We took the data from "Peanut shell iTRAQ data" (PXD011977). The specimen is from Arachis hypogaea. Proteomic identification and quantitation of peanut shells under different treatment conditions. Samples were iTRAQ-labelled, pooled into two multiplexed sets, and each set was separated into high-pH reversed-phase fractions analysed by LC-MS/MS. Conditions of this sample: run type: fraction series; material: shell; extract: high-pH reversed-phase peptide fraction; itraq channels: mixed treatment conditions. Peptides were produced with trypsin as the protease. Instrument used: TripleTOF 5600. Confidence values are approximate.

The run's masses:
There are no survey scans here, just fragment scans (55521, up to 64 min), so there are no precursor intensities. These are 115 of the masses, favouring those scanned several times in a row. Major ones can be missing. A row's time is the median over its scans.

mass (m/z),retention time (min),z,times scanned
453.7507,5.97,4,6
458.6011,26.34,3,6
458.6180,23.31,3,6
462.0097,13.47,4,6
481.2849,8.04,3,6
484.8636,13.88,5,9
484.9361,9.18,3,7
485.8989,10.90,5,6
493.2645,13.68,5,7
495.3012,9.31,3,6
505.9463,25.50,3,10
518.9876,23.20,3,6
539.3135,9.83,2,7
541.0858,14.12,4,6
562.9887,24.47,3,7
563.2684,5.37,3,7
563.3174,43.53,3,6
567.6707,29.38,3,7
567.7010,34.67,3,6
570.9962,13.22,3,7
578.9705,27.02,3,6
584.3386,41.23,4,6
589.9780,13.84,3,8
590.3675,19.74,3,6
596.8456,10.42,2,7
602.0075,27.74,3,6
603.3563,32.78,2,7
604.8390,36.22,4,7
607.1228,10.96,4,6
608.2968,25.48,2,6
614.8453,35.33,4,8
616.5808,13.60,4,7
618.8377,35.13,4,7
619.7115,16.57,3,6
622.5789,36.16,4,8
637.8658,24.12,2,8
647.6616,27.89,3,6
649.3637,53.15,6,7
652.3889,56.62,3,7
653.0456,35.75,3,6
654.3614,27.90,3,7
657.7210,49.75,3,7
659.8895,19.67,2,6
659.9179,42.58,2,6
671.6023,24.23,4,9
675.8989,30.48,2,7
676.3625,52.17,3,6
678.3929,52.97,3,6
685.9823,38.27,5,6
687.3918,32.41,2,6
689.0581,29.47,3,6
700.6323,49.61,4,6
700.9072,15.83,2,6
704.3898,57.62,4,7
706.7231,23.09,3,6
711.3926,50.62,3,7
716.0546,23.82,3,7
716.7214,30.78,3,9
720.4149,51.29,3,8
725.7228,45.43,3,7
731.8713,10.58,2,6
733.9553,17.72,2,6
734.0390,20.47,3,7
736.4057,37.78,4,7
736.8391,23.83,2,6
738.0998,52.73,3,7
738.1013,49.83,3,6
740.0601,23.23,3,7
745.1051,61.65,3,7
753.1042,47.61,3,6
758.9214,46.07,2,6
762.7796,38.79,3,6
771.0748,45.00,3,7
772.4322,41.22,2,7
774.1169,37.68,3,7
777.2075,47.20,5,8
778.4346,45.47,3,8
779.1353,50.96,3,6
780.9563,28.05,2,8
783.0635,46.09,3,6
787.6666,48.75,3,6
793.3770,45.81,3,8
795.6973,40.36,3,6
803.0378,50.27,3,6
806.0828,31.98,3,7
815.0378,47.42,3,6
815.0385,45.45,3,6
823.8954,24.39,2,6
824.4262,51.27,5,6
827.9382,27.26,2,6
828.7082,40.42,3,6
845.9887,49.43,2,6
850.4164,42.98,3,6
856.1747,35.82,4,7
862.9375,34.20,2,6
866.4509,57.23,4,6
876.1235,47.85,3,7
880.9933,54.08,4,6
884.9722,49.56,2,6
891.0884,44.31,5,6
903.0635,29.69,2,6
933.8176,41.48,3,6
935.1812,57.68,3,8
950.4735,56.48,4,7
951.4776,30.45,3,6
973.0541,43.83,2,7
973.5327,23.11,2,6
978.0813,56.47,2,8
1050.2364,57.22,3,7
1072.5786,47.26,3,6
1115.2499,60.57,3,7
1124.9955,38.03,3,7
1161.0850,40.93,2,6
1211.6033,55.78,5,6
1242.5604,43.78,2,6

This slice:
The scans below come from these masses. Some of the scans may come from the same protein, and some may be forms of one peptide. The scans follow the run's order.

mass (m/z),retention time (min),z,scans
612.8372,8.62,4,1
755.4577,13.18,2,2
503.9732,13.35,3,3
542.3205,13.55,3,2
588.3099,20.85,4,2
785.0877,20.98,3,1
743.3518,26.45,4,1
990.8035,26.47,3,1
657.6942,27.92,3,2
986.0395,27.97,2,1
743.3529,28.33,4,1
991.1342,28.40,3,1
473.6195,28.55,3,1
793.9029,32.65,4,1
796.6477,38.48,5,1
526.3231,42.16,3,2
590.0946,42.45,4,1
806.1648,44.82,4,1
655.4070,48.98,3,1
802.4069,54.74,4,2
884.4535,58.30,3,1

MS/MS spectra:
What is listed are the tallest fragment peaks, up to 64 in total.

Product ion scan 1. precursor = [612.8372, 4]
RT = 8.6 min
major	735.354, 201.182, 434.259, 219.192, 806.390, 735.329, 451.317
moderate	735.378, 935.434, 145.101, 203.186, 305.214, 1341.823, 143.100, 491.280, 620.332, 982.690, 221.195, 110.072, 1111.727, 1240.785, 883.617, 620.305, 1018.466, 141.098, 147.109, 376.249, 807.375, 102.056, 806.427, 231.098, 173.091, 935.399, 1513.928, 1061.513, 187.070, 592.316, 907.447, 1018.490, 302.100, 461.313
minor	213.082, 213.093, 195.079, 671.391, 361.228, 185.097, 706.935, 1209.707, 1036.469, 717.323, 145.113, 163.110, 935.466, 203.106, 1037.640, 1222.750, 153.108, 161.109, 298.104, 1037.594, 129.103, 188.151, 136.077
Potential peptides:
1) (+304.21)-EGEDAETATEEVK(+304.21)K(+304.21) | 0.99
Marked peaks: immonium E 102.056, internal TA 173.091, internal GE 187.070, internal ET 231.098, internal GED 302.100, tag ion 305.214, b1 434.259, y1 451.317, b2 491.280, a3 592.316, y7²⁺ 706.935, b4-H2O 717.323, b4 735.354, b5 806.390, y2 883.617, b6 935.434, y3 982.690, b7-H2O 1018.466, b7 1036.469, y4 1111.727, y5-H2O 1222.750, y5 1240.785, y6 1341.823, y8 1513.928

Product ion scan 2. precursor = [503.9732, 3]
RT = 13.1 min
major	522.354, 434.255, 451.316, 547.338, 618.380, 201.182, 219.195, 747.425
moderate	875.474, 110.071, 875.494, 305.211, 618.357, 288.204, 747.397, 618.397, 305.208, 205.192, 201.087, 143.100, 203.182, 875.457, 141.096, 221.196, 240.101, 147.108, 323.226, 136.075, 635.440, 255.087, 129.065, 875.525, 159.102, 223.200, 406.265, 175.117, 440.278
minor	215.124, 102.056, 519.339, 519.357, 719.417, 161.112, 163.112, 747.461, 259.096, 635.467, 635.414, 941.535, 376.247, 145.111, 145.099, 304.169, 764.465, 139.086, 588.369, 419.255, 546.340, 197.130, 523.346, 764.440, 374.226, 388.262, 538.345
Potential peptides:
1) (+304.21)-ELAEQIAK(+304.21) | 0.99
Marked peaks: immonium E 102.056, internal AE 201.087, tag ion 305.211, a1 406.265, b1 434.255, y1 451.316, a2 519.339, y2 522.354, b2 547.338, b3 618.380, y3 635.440, b4 747.425, b5 875.474, y5-NH3 875.525

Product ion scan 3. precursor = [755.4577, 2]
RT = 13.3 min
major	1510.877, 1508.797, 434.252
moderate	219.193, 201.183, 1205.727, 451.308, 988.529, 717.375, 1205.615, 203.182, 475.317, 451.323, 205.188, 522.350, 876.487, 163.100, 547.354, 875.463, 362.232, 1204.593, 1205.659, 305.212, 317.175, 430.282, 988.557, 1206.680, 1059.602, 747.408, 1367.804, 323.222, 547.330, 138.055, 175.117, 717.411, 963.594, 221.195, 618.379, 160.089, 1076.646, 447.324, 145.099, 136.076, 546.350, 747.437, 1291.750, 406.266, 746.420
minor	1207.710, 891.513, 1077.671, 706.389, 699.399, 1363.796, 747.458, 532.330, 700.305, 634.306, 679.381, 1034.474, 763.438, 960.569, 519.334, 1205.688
The same neutral mass as scan 2, in a different charge state and at about the same time. Shared peaks include that scan's b1, b2, b3, b4, b5, y1 and y2.
Potential peptides:
1) (+304.21)-ELAEQIAK(+304.21) | 0.99
Marked peaks: tag ion 305.212, a1 406.266, b1 434.252, y1 451.323, a2 519.334, y2 522.350, b2 547.330, b3 618.379, b4 747.408, b5 875.463, y6 963.594, b6 988.557, b7 1059.602, y7 1076.646

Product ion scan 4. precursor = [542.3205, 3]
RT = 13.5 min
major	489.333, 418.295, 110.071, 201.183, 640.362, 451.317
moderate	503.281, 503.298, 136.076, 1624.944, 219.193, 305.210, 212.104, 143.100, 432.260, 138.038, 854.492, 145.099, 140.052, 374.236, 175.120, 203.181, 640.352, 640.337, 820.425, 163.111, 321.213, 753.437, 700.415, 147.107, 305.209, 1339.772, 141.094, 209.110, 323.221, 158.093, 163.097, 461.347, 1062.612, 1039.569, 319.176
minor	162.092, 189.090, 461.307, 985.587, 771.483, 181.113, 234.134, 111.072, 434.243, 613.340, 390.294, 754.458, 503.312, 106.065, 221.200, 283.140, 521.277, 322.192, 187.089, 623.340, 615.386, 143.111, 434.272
Potential peptides:
1) (+304.21)-LAPNATLHAIGSR | 0.99
Marked peaks: immonium H 110.071, y1-NH3 158.093, y1 175.120, internal APN 283.140, y3 319.176, a1 390.294, b1 418.295, y4 432.260, a2 461.347, b2 489.333, y5 503.298, y6 640.352, y7 753.437, y8 854.492, b7 985.587, y10 1039.569, parent 1624.944

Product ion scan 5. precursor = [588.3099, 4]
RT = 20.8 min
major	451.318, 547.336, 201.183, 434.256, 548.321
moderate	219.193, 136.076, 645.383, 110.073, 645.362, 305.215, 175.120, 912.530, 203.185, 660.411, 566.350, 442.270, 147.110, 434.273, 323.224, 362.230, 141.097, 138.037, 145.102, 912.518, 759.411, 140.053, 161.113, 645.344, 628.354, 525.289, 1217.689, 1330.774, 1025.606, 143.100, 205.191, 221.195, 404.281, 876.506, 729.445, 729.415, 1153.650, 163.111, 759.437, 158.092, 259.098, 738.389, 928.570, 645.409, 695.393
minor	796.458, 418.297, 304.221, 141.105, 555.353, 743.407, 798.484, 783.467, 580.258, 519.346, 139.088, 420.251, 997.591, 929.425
Potential peptides:
1) (+304.21)-HILDEIENGGPAAM(+15.99)MK(+304.21) | 0.45
2) (+304.21)-HILDEIENGGPAAMM(+15.99)K(+304.21) | 0.40
Positional isomers that this scan does not fully resolve.
Marked peaks under the best match: immonium H 110.073, tag ion 305.215, b1 442.270, y1 451.318, b2 555.353, b4 783.467, b5 912.518, b6 1025.606

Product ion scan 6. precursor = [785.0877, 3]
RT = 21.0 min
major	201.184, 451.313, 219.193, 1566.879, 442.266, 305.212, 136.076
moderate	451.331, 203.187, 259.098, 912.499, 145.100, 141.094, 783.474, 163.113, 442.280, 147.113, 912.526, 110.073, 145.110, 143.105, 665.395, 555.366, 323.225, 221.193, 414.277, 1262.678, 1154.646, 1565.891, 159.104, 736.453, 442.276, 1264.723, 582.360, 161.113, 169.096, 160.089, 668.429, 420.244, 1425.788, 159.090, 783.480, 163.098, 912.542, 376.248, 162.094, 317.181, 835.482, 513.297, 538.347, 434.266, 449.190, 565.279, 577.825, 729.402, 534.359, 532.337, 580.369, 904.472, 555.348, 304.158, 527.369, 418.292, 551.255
Potential peptides:
1) (+304.21)-HILDEIENGGPAAM(+15.99)MK(+304.21) as its M+3 isotope | 0.75
2) (+304.21)-HILDEIEN(+0.98)GGPAAM(+15.99)MK(+304.21) as its M+2 isotope | 0.25
The extra dalton could be deamidation or an isotope peak.
Marked peaks under the best match: immonium H 110.073, tag ion 305.212, a1 414.277, b1 442.276, y1 451.313, b6²⁺ 513.297, a2 527.369, b2 555.348, b7²⁺ 577.825, y2 582.360, y3-CH4SO 665.395, b3 668.429, y3 729.402, b4 783.474, b5 912.499, b7 1154.646

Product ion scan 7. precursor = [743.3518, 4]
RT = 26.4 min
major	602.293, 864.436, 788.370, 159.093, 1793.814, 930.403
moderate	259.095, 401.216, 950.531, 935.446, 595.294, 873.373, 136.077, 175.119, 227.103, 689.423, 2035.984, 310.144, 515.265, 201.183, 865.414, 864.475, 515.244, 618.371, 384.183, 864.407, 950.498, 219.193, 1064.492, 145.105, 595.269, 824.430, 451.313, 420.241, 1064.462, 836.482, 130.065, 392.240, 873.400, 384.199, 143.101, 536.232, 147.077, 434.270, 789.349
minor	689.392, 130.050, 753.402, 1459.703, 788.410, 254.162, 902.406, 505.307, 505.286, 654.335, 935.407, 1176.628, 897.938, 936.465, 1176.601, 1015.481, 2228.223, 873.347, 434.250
Potential peptides:
1) (+304.21)-SATGQDPRPEDYN(+0.98)GIEFWSNPER | 0.30
2) (+304.21)-SATGQDPR(+0.98)PEDYNGIEFWSNPER | 0.25
Positional isomers that this scan does not fully resolve.
Marked peaks under the best match: immonium Y 136.077, immonium W 159.093, y1 175.119, internal PE 227.103, internal PR 254.162, y3-NH3 384.183, b1 392.240, y3 401.216, y4 515.265, y5 602.293, y6 788.370, b6 864.436, y7 935.446, y8 1064.492, b14 1793.814, b16 2035.984

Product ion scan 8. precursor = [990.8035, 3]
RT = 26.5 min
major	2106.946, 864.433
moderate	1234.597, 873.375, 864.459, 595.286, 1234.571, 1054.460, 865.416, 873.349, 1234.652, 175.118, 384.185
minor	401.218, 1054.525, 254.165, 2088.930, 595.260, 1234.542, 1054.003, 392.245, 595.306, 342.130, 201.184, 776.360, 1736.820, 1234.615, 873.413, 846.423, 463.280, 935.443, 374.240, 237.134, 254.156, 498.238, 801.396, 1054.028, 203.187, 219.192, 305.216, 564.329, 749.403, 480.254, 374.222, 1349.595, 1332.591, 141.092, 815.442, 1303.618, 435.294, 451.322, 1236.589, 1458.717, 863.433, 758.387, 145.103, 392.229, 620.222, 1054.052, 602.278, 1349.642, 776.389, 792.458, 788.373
Potential peptides:
1) (+304.21)-SATGQDPRPEDYN(+0.98)GIEFWSNPER | 0.99
Marked peaks: y1 175.118, internal PED 342.130, y3-NH3 384.185, b1 392.245, y3 401.218, a2 435.294, b2 463.280, internal PRPE 480.254, y4-NH3 498.238, b3 564.329, internal PRPED 595.286, y5 602.278, internal PEDYN(+0.98) 620.222, b5 749.403, y6 788.373, b6-H2O 846.423, b6 864.433, y7 935.443, y10 1234.597, y11-NH3 1332.591, y11 1349.595, b11 1458.717, b13 1736.820, y17-H2O 2088.930, y17 2106.946

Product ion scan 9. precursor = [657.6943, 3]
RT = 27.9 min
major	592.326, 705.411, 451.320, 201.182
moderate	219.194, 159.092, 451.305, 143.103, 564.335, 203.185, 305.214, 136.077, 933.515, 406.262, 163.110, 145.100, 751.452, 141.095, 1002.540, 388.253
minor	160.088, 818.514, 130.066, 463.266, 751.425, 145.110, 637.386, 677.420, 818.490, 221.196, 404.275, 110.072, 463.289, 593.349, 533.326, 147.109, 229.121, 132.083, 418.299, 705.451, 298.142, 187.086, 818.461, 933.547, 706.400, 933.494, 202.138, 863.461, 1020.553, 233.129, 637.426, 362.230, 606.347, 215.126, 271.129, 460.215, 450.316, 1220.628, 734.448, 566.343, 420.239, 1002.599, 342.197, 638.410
Potential peptides:
1) (+304.21)-TGEIIDSAENWK(+304.21) | 0.99
Marked peaks: immonium W 159.092, tag ion 305.214, b1 406.262, y1 451.320, b2 463.289, a3 564.335, b3 592.326, y2 637.386, b4 705.411, y3 751.452, b5 818.490, y4-NH3 863.461, b6 933.515, b7-H2O 1002.540, b7 1020.553, b9 1220.628

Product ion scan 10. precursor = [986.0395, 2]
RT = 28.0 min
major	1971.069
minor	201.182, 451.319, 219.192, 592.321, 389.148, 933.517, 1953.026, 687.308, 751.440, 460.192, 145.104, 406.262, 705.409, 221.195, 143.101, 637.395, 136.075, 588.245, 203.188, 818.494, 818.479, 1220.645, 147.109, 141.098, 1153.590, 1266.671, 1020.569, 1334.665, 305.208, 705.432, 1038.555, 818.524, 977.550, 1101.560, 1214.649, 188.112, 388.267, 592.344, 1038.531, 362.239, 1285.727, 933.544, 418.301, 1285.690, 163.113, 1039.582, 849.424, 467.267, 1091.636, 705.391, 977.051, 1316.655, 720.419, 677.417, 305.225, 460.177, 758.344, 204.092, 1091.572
Same neutral mass as scan 9, in a different charge state and at about the same time. Shared peaks include that scan's b4, b5, b6, b7, b9, y1, y2 and y3.
Potential peptides:
1) (+304.21)-TGEIIDSAENWK(+304.21) | 0.99
Marked peaks: b1 406.262, y1 451.319, b3 592.321, y2 637.395, a4 677.417, b4 705.409, y3 751.440, b5 818.494, b6 933.517, b7 1020.569, y6 1038.555, b8 1091.572, y7 1153.590, b9 1220.645, y8 1266.671, b10-H2O 1316.655, b10 1334.665, parent 1971.069

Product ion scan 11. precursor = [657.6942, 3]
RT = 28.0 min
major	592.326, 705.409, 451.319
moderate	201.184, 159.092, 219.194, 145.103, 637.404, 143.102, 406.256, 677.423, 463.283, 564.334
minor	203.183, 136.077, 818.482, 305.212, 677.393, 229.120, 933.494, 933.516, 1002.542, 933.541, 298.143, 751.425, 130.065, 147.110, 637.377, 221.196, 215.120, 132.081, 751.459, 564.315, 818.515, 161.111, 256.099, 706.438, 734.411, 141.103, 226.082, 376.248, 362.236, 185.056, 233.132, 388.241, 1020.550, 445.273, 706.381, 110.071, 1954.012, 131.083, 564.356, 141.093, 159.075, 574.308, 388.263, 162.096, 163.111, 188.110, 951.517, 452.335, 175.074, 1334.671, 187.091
The same precursor as scan 9 and at about the same time. Shared peaks include that scan's b1, b2, b3, b4, b5, b6, b7 and y1.
Potential peptides:
1) (+304.21)-TGEIIDSAENWK(+304.21) | 0.99
Marked peaks: internal SA-CO 131.083, internal SA 159.075, immonium W 159.092, internal ID 229.120, tag ion 305.212, b1 406.256, b2-H2O 445.273, y1 451.319, b2 463.283, a3 564.334, b3-H2O 574.308, b3 592.326, y2 637.404, b4 705.409, y3-NH3 734.411, b5 818.482, b6 933.516, y5 951.517, b7-H2O 1002.542, b7 1020.550, b10 1334.671

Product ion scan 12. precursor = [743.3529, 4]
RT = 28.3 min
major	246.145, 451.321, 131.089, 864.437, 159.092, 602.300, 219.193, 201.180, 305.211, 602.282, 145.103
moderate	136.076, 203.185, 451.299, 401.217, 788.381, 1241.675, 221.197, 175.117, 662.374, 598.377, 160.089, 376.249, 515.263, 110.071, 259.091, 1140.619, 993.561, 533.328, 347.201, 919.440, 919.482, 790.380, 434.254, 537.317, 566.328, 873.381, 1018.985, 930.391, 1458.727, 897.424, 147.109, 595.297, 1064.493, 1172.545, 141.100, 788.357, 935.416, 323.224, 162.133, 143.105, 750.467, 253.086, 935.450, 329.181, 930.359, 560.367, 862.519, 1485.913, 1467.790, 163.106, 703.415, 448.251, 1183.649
Same neutral mass as scan 8, at another charge, but 2 min later. Recurring here: scan 8's b6, b11, y1, y3, y5, y6 and y7.
Potential peptides:
1) (+304.21)-SATGQDPRPEDYN(+0.98)GIEFWSNPER | 0.80
Marked peaks: immonium Y 136.076, immonium W 159.092, y1 175.117, y3 401.217, y4 515.263, y5 602.282, y6 788.357, b6 864.437, b14²⁺ 897.424, y7 935.450, y8 1064.493, b11 1458.727

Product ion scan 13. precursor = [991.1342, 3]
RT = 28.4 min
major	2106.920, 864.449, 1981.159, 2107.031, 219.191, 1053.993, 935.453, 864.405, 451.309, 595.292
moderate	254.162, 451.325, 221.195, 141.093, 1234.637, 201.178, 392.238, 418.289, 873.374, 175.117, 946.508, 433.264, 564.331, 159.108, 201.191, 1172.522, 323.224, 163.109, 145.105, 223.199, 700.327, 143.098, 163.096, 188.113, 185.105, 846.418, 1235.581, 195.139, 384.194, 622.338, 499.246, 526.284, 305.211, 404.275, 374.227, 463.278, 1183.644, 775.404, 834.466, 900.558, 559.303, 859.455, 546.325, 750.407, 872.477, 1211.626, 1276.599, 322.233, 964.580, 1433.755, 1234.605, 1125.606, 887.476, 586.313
Potential peptides: no peptide assigned

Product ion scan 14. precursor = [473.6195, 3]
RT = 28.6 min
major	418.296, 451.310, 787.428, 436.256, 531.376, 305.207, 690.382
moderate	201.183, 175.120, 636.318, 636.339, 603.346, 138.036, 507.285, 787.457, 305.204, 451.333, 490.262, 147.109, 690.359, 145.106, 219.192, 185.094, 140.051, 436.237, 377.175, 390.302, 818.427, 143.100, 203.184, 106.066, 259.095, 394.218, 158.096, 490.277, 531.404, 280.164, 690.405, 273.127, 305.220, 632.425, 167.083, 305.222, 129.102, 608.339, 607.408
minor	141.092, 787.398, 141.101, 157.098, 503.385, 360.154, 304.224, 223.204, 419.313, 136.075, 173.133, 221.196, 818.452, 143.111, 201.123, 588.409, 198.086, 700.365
Potential peptides:
1) (+304.21)-LITPSILSDR | 0.99
Marked peaks: y1 175.120, y3-NH3 360.154, y3 377.175, a1 390.302, y7²⁺ 394.218, b1 418.296, y4 490.262, a2 503.385, b2 531.376, y5 603.346, b3 632.425, y6 690.382, y7 787.428

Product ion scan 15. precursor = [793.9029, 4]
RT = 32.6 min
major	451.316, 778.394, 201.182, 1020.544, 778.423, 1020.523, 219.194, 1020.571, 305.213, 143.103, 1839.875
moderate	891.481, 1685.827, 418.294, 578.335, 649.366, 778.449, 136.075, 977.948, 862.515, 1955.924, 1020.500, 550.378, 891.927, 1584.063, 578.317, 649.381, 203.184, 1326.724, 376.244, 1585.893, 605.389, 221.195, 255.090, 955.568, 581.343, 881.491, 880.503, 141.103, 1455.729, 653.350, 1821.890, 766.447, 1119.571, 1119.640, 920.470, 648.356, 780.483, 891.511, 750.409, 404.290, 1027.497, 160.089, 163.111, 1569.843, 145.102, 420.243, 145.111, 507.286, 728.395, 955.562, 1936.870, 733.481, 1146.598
Potential peptides:
1) (+304.21)-AMAAEIEVVDGPN(+0.98)DEGEMFTRPGK(+304.21) | 0.85
Marked peaks: tag ion 305.213, b1 376.244, y1 451.316, b2 507.286, b3 578.335, y3 605.389, b4 649.366, y10²⁺ 728.395, a5 750.409, b5 778.394, b6 891.481, y13²⁺ 891.927, y15²⁺ 977.948, b7 1020.544, y16²⁺ 1027.497, y9 1326.724, y10 1455.729, y12 1685.827, y14-H2O 1821.890, y14 1839.875, y15-H2O 1936.870

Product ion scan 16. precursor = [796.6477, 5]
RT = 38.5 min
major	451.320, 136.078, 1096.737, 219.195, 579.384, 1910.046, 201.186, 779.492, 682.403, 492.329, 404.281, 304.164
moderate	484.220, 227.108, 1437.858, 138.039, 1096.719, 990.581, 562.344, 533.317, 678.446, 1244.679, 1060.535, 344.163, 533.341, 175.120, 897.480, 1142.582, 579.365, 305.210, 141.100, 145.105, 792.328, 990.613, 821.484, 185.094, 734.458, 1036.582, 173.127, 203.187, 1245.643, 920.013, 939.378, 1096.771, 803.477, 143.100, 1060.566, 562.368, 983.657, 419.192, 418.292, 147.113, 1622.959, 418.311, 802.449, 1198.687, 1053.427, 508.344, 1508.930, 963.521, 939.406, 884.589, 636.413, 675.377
Potential peptides: none found

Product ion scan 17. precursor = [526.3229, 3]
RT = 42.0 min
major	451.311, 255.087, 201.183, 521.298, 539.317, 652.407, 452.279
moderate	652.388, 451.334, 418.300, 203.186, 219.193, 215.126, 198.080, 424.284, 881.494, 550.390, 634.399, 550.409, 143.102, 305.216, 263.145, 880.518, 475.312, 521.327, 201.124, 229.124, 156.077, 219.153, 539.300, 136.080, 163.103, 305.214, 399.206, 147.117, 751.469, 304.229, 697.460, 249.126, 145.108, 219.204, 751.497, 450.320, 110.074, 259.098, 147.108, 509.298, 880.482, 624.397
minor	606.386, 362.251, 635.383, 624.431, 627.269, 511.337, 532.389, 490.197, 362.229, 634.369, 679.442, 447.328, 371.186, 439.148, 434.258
Potential peptides:
1) (+304.21)-FSLVEFVK(+304.21) | 0.99
Marked peaks: tag ion 305.214, a1 424.284, y1 451.311, b1 452.279, b2-H2O 521.298, b2 539.317, y2 550.390, a3 624.397, b3-H2O 634.399, b3 652.388, y3 697.460, b4 751.469, b5 880.518

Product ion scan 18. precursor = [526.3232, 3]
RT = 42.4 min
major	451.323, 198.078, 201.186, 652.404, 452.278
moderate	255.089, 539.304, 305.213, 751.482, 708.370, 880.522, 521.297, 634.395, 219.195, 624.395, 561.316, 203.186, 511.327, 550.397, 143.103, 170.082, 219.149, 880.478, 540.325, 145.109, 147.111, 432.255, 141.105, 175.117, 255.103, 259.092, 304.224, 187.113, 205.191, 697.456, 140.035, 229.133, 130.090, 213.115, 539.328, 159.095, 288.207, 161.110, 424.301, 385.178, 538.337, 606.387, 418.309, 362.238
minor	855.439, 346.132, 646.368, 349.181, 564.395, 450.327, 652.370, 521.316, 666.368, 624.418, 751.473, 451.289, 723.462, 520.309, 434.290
Same precursor as scan 17 and at about the same time. Shared peaks include that scan's b1, b2, b4, b5, y2 and y3.
Potential peptides:
1) (+304.21)-FSLVEFVK(+304.21) | 0.99
Marked peaks: tag ion 305.213, y1-NH3 434.290, y1 451.323, b1 452.278, a2 511.327, b2-H2O 521.297, b2 539.304, y2 550.397, a3 624.395, b3-H2O 634.395, b3 652.404, y3 697.456, b4 751.473, b5 880.522

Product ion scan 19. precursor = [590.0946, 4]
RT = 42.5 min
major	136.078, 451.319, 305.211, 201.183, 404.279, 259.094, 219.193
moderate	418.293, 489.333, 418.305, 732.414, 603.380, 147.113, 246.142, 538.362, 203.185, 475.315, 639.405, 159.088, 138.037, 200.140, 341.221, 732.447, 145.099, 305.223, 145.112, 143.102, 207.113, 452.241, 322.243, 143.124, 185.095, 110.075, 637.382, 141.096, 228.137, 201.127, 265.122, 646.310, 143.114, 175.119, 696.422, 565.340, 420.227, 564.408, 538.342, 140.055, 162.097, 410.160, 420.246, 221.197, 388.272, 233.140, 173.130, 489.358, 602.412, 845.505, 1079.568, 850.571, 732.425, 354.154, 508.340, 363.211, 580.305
Potential peptides:
1) (+304.21)-VAQELATGLGYTPLSTK(+304.21) | 0.90
Marked peaks: immonium Y 136.078, tag ion 305.211, b1 404.279, y1 451.319, b2 475.315, b3 603.380, y3 639.405, b4 732.414, b5 845.505

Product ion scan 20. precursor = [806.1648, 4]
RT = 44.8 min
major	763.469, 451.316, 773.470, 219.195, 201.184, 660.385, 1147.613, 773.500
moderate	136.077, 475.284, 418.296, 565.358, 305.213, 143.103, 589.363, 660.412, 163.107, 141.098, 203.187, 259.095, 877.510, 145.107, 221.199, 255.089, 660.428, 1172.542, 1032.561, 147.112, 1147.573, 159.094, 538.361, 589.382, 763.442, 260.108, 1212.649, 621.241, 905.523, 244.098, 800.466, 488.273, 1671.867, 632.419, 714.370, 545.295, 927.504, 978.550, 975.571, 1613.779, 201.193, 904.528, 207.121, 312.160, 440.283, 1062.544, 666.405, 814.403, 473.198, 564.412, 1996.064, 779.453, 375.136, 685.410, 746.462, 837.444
Potential peptides:
1) (+304.21)-LGNALMQDPSMSAM(+15.99)LESFTNPTNK(+304.21) | 0.50
2) (+304.21)-LGNALMQDPSM(+15.99)SAMLESFTNPTNK(+304.21) | 0.45
Positional isomers that this scan does not fully resolve.
Marked peaks under the best match: tag ion 305.213, b1 418.296, y1 451.316, y2 565.358, b3 589.363, b4 660.385, y3 666.405, y4 763.469, b5 773.470, y5 877.510, b6 904.528, y6 978.550, b7 1032.561, b8 1147.613, y8 1212.649

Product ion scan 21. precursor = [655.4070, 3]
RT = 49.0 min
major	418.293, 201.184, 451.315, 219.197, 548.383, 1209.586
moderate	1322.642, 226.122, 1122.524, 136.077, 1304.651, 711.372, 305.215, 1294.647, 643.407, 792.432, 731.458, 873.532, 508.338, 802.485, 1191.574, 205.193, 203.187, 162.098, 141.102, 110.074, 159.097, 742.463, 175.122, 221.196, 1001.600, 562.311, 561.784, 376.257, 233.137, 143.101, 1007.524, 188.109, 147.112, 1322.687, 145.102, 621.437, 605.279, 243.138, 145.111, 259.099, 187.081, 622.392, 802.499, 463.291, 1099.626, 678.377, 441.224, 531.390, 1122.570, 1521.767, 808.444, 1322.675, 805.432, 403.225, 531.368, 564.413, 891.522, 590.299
Potential peptides:
1) (+304.21)-LLAEAAQVGSVIGK(+304.21) | 0.99
Marked peaks: tag ion 305.215, b1 418.293, y1 451.315, y2 508.338, b2 531.390, b4 731.458, b5 802.499, b6 873.532, b7 1001.600

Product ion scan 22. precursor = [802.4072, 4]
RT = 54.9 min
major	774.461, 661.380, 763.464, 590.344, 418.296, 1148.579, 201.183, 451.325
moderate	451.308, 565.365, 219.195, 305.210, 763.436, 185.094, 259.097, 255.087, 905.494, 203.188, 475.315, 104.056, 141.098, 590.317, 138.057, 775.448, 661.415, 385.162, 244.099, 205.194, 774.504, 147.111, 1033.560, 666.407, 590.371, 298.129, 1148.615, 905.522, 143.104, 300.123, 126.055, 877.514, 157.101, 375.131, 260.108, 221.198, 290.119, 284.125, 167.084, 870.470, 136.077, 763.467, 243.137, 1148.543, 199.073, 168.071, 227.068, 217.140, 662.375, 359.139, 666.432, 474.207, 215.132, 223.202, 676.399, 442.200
Potential peptides:
1) (+304.21)-LGN(+0.98)ALMQDPSMSAMLESFTNPTNK(+304.21) | 0.99
Marked peaks: internal PS 185.094, tag ion 305.210, internal MQD 375.131, b1 418.296, y1 451.325, b2 475.315, y2 565.365, b3 590.344, b4 661.380, y3 666.407, y4 763.464, b5 774.461, y5 877.514, b6 905.494, b7 1033.560, b8 1148.579

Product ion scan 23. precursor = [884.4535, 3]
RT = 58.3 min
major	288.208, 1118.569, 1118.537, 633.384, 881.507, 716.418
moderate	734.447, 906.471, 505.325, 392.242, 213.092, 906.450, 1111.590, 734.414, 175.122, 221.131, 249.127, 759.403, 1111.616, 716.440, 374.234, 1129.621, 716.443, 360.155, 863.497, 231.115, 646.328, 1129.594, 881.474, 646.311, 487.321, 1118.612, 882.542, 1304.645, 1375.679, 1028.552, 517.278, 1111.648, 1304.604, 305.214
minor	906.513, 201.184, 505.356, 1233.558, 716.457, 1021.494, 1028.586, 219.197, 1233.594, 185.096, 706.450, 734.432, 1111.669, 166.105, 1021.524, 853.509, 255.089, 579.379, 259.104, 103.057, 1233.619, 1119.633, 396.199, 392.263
Potential peptides:
1) (+304.21)-SIQTFFTFAADPDFLENDIR | 0.99
Marked peaks: y1 175.122, y2 288.208, tag ion 305.214, internal PDF 360.155, b1 392.242, b2-H2O 487.321, b2 505.325, y4 517.278, b3 633.384, y5 646.311, b4-H2O 716.418, b4 734.432, y6 759.403, a5 853.509, b5-H2O 863.497, b5 881.507, y7 906.471, y8 1021.494, b6 1028.586, b7-H2O 1111.616, y9 1118.537, b7 1129.621, y10 1233.558, y11 1304.604

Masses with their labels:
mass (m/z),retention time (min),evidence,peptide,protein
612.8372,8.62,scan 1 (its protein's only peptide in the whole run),(+304.21)-EGEDAETATEEVK(+304.21)K(+304.21),40S ribosomal protein S8 (A0A445EWS2) (rests on one peptide)
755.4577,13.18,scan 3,(+304.21)-ELAEQIAK(+304.21),Ankyrin repeat domain-containing protein 2B (A0A445CY91)
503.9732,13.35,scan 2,(+304.21)-ELAEQIAK(+304.21),Ankyrin repeat domain-containing protein 2B (A0A445CY91)
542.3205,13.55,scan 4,(+304.21)-LAPNATLHAIGSR,Uncharacterized protein (A0A445CYB3)
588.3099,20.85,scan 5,(+304.21)-HILDEIENGGPAAM(+15.99)MK(+304.21) (site uncertain),Ankyrin repeat domain-containing protein 2B (A0A445CY91)
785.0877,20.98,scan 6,(+304.21)-HILDEIENGGPAAM(+15.99)MK(+304.21) as its M+3 isotope (uncertain),Ankyrin repeat domain-containing protein 2B (A0A445CY91)
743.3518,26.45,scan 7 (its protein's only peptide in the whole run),(+304.21)-SATGQDPRPEDYN(+0.98)GIEFWSNPER (only a guess),"PH domain-containing protein (A0A445EW22), if the peptide is right (rests on one peptide)"
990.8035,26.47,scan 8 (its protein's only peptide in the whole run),(+304.21)-SATGQDPRPEDYN(+0.98)GIEFWSNPER,PH domain-containing protein (A0A445EW22) (rests on one peptide)
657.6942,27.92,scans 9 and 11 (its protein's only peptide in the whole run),(+304.21)-TGEIIDSAENWK(+304.21),KOW domain-containing protein (A0A444Y5C5) (rests on one peptide)
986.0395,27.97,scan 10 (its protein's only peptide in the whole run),(+304.21)-TGEIIDSAENWK(+304.21),KOW domain-containing protein (A0A444Y5C5) (rests on one peptide)
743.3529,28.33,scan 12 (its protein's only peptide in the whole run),(+304.21)-SATGQDPRPEDYN(+0.98)GIEFWSNPER (uncertain),"PH domain-containing protein (A0A445EW22), if the peptide is right (rests on one peptide)"
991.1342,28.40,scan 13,unassigned,-
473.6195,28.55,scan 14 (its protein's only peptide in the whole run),(+304.21)-LITPSILSDR,40S ribosomal protein S25 (A0A445A8K0) (rests on one peptide)
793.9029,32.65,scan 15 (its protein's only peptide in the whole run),(+304.21)-AMAAEIEVVDGPN(+0.98)DEGEMFTRPGK(+304.21),Cytochrome c domain-containing protein (A0A445EV57) (rests on one peptide)
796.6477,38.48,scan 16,unassigned,-
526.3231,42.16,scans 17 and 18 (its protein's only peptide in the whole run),(+304.21)-FSLVEFVK(+304.21),C3H1-type domain-containing protein (A0A445B583) (rests on one peptide)
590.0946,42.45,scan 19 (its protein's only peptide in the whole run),(+304.21)-VAQELATGLGYTPLSTK(+304.21),CS domain-containing protein (A0A444WVV2) (rests on one peptide)
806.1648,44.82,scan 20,(+304.21)-LGNALMQDPSMSAM(+15.99)LESFTNPTNK(+304.21) (site uncertain),Ankyrin repeat domain-containing protein 2B (A0A445CY91)
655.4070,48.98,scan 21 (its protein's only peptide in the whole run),(+304.21)-LLAEAAQVGSVIGK(+304.21),K Homology domain-containing protein (A0A444ZXD6) (rests on one peptide)
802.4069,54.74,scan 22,(+304.21)-LGN(+0.98)ALMQDPSMSAMLESFTNPTNK(+304.21),Ankyrin repeat domain-containing protein 2B (A0A445CY91)
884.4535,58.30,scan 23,(+304.21)-SIQTFFTFAADPDFLENDIR,Uncharacterized protein (A0A445CYB3)

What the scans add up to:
- Scans 2, 3, 5, 6, 20 and 22: 3 peptides of Ankyrin repeat domain-containing protein 2B (Ahy_A05g021723, A0A445CY91). These scans cover residues 65-72, 123-146 and 164-179 of its 345 residues.
- Scans 4 and 23: 2 peptides of Uncharacterized protein (Ahy_A05g021782, A0A445CYB3). These scans cover residues 27-39 and 155-174 of its 361 residues.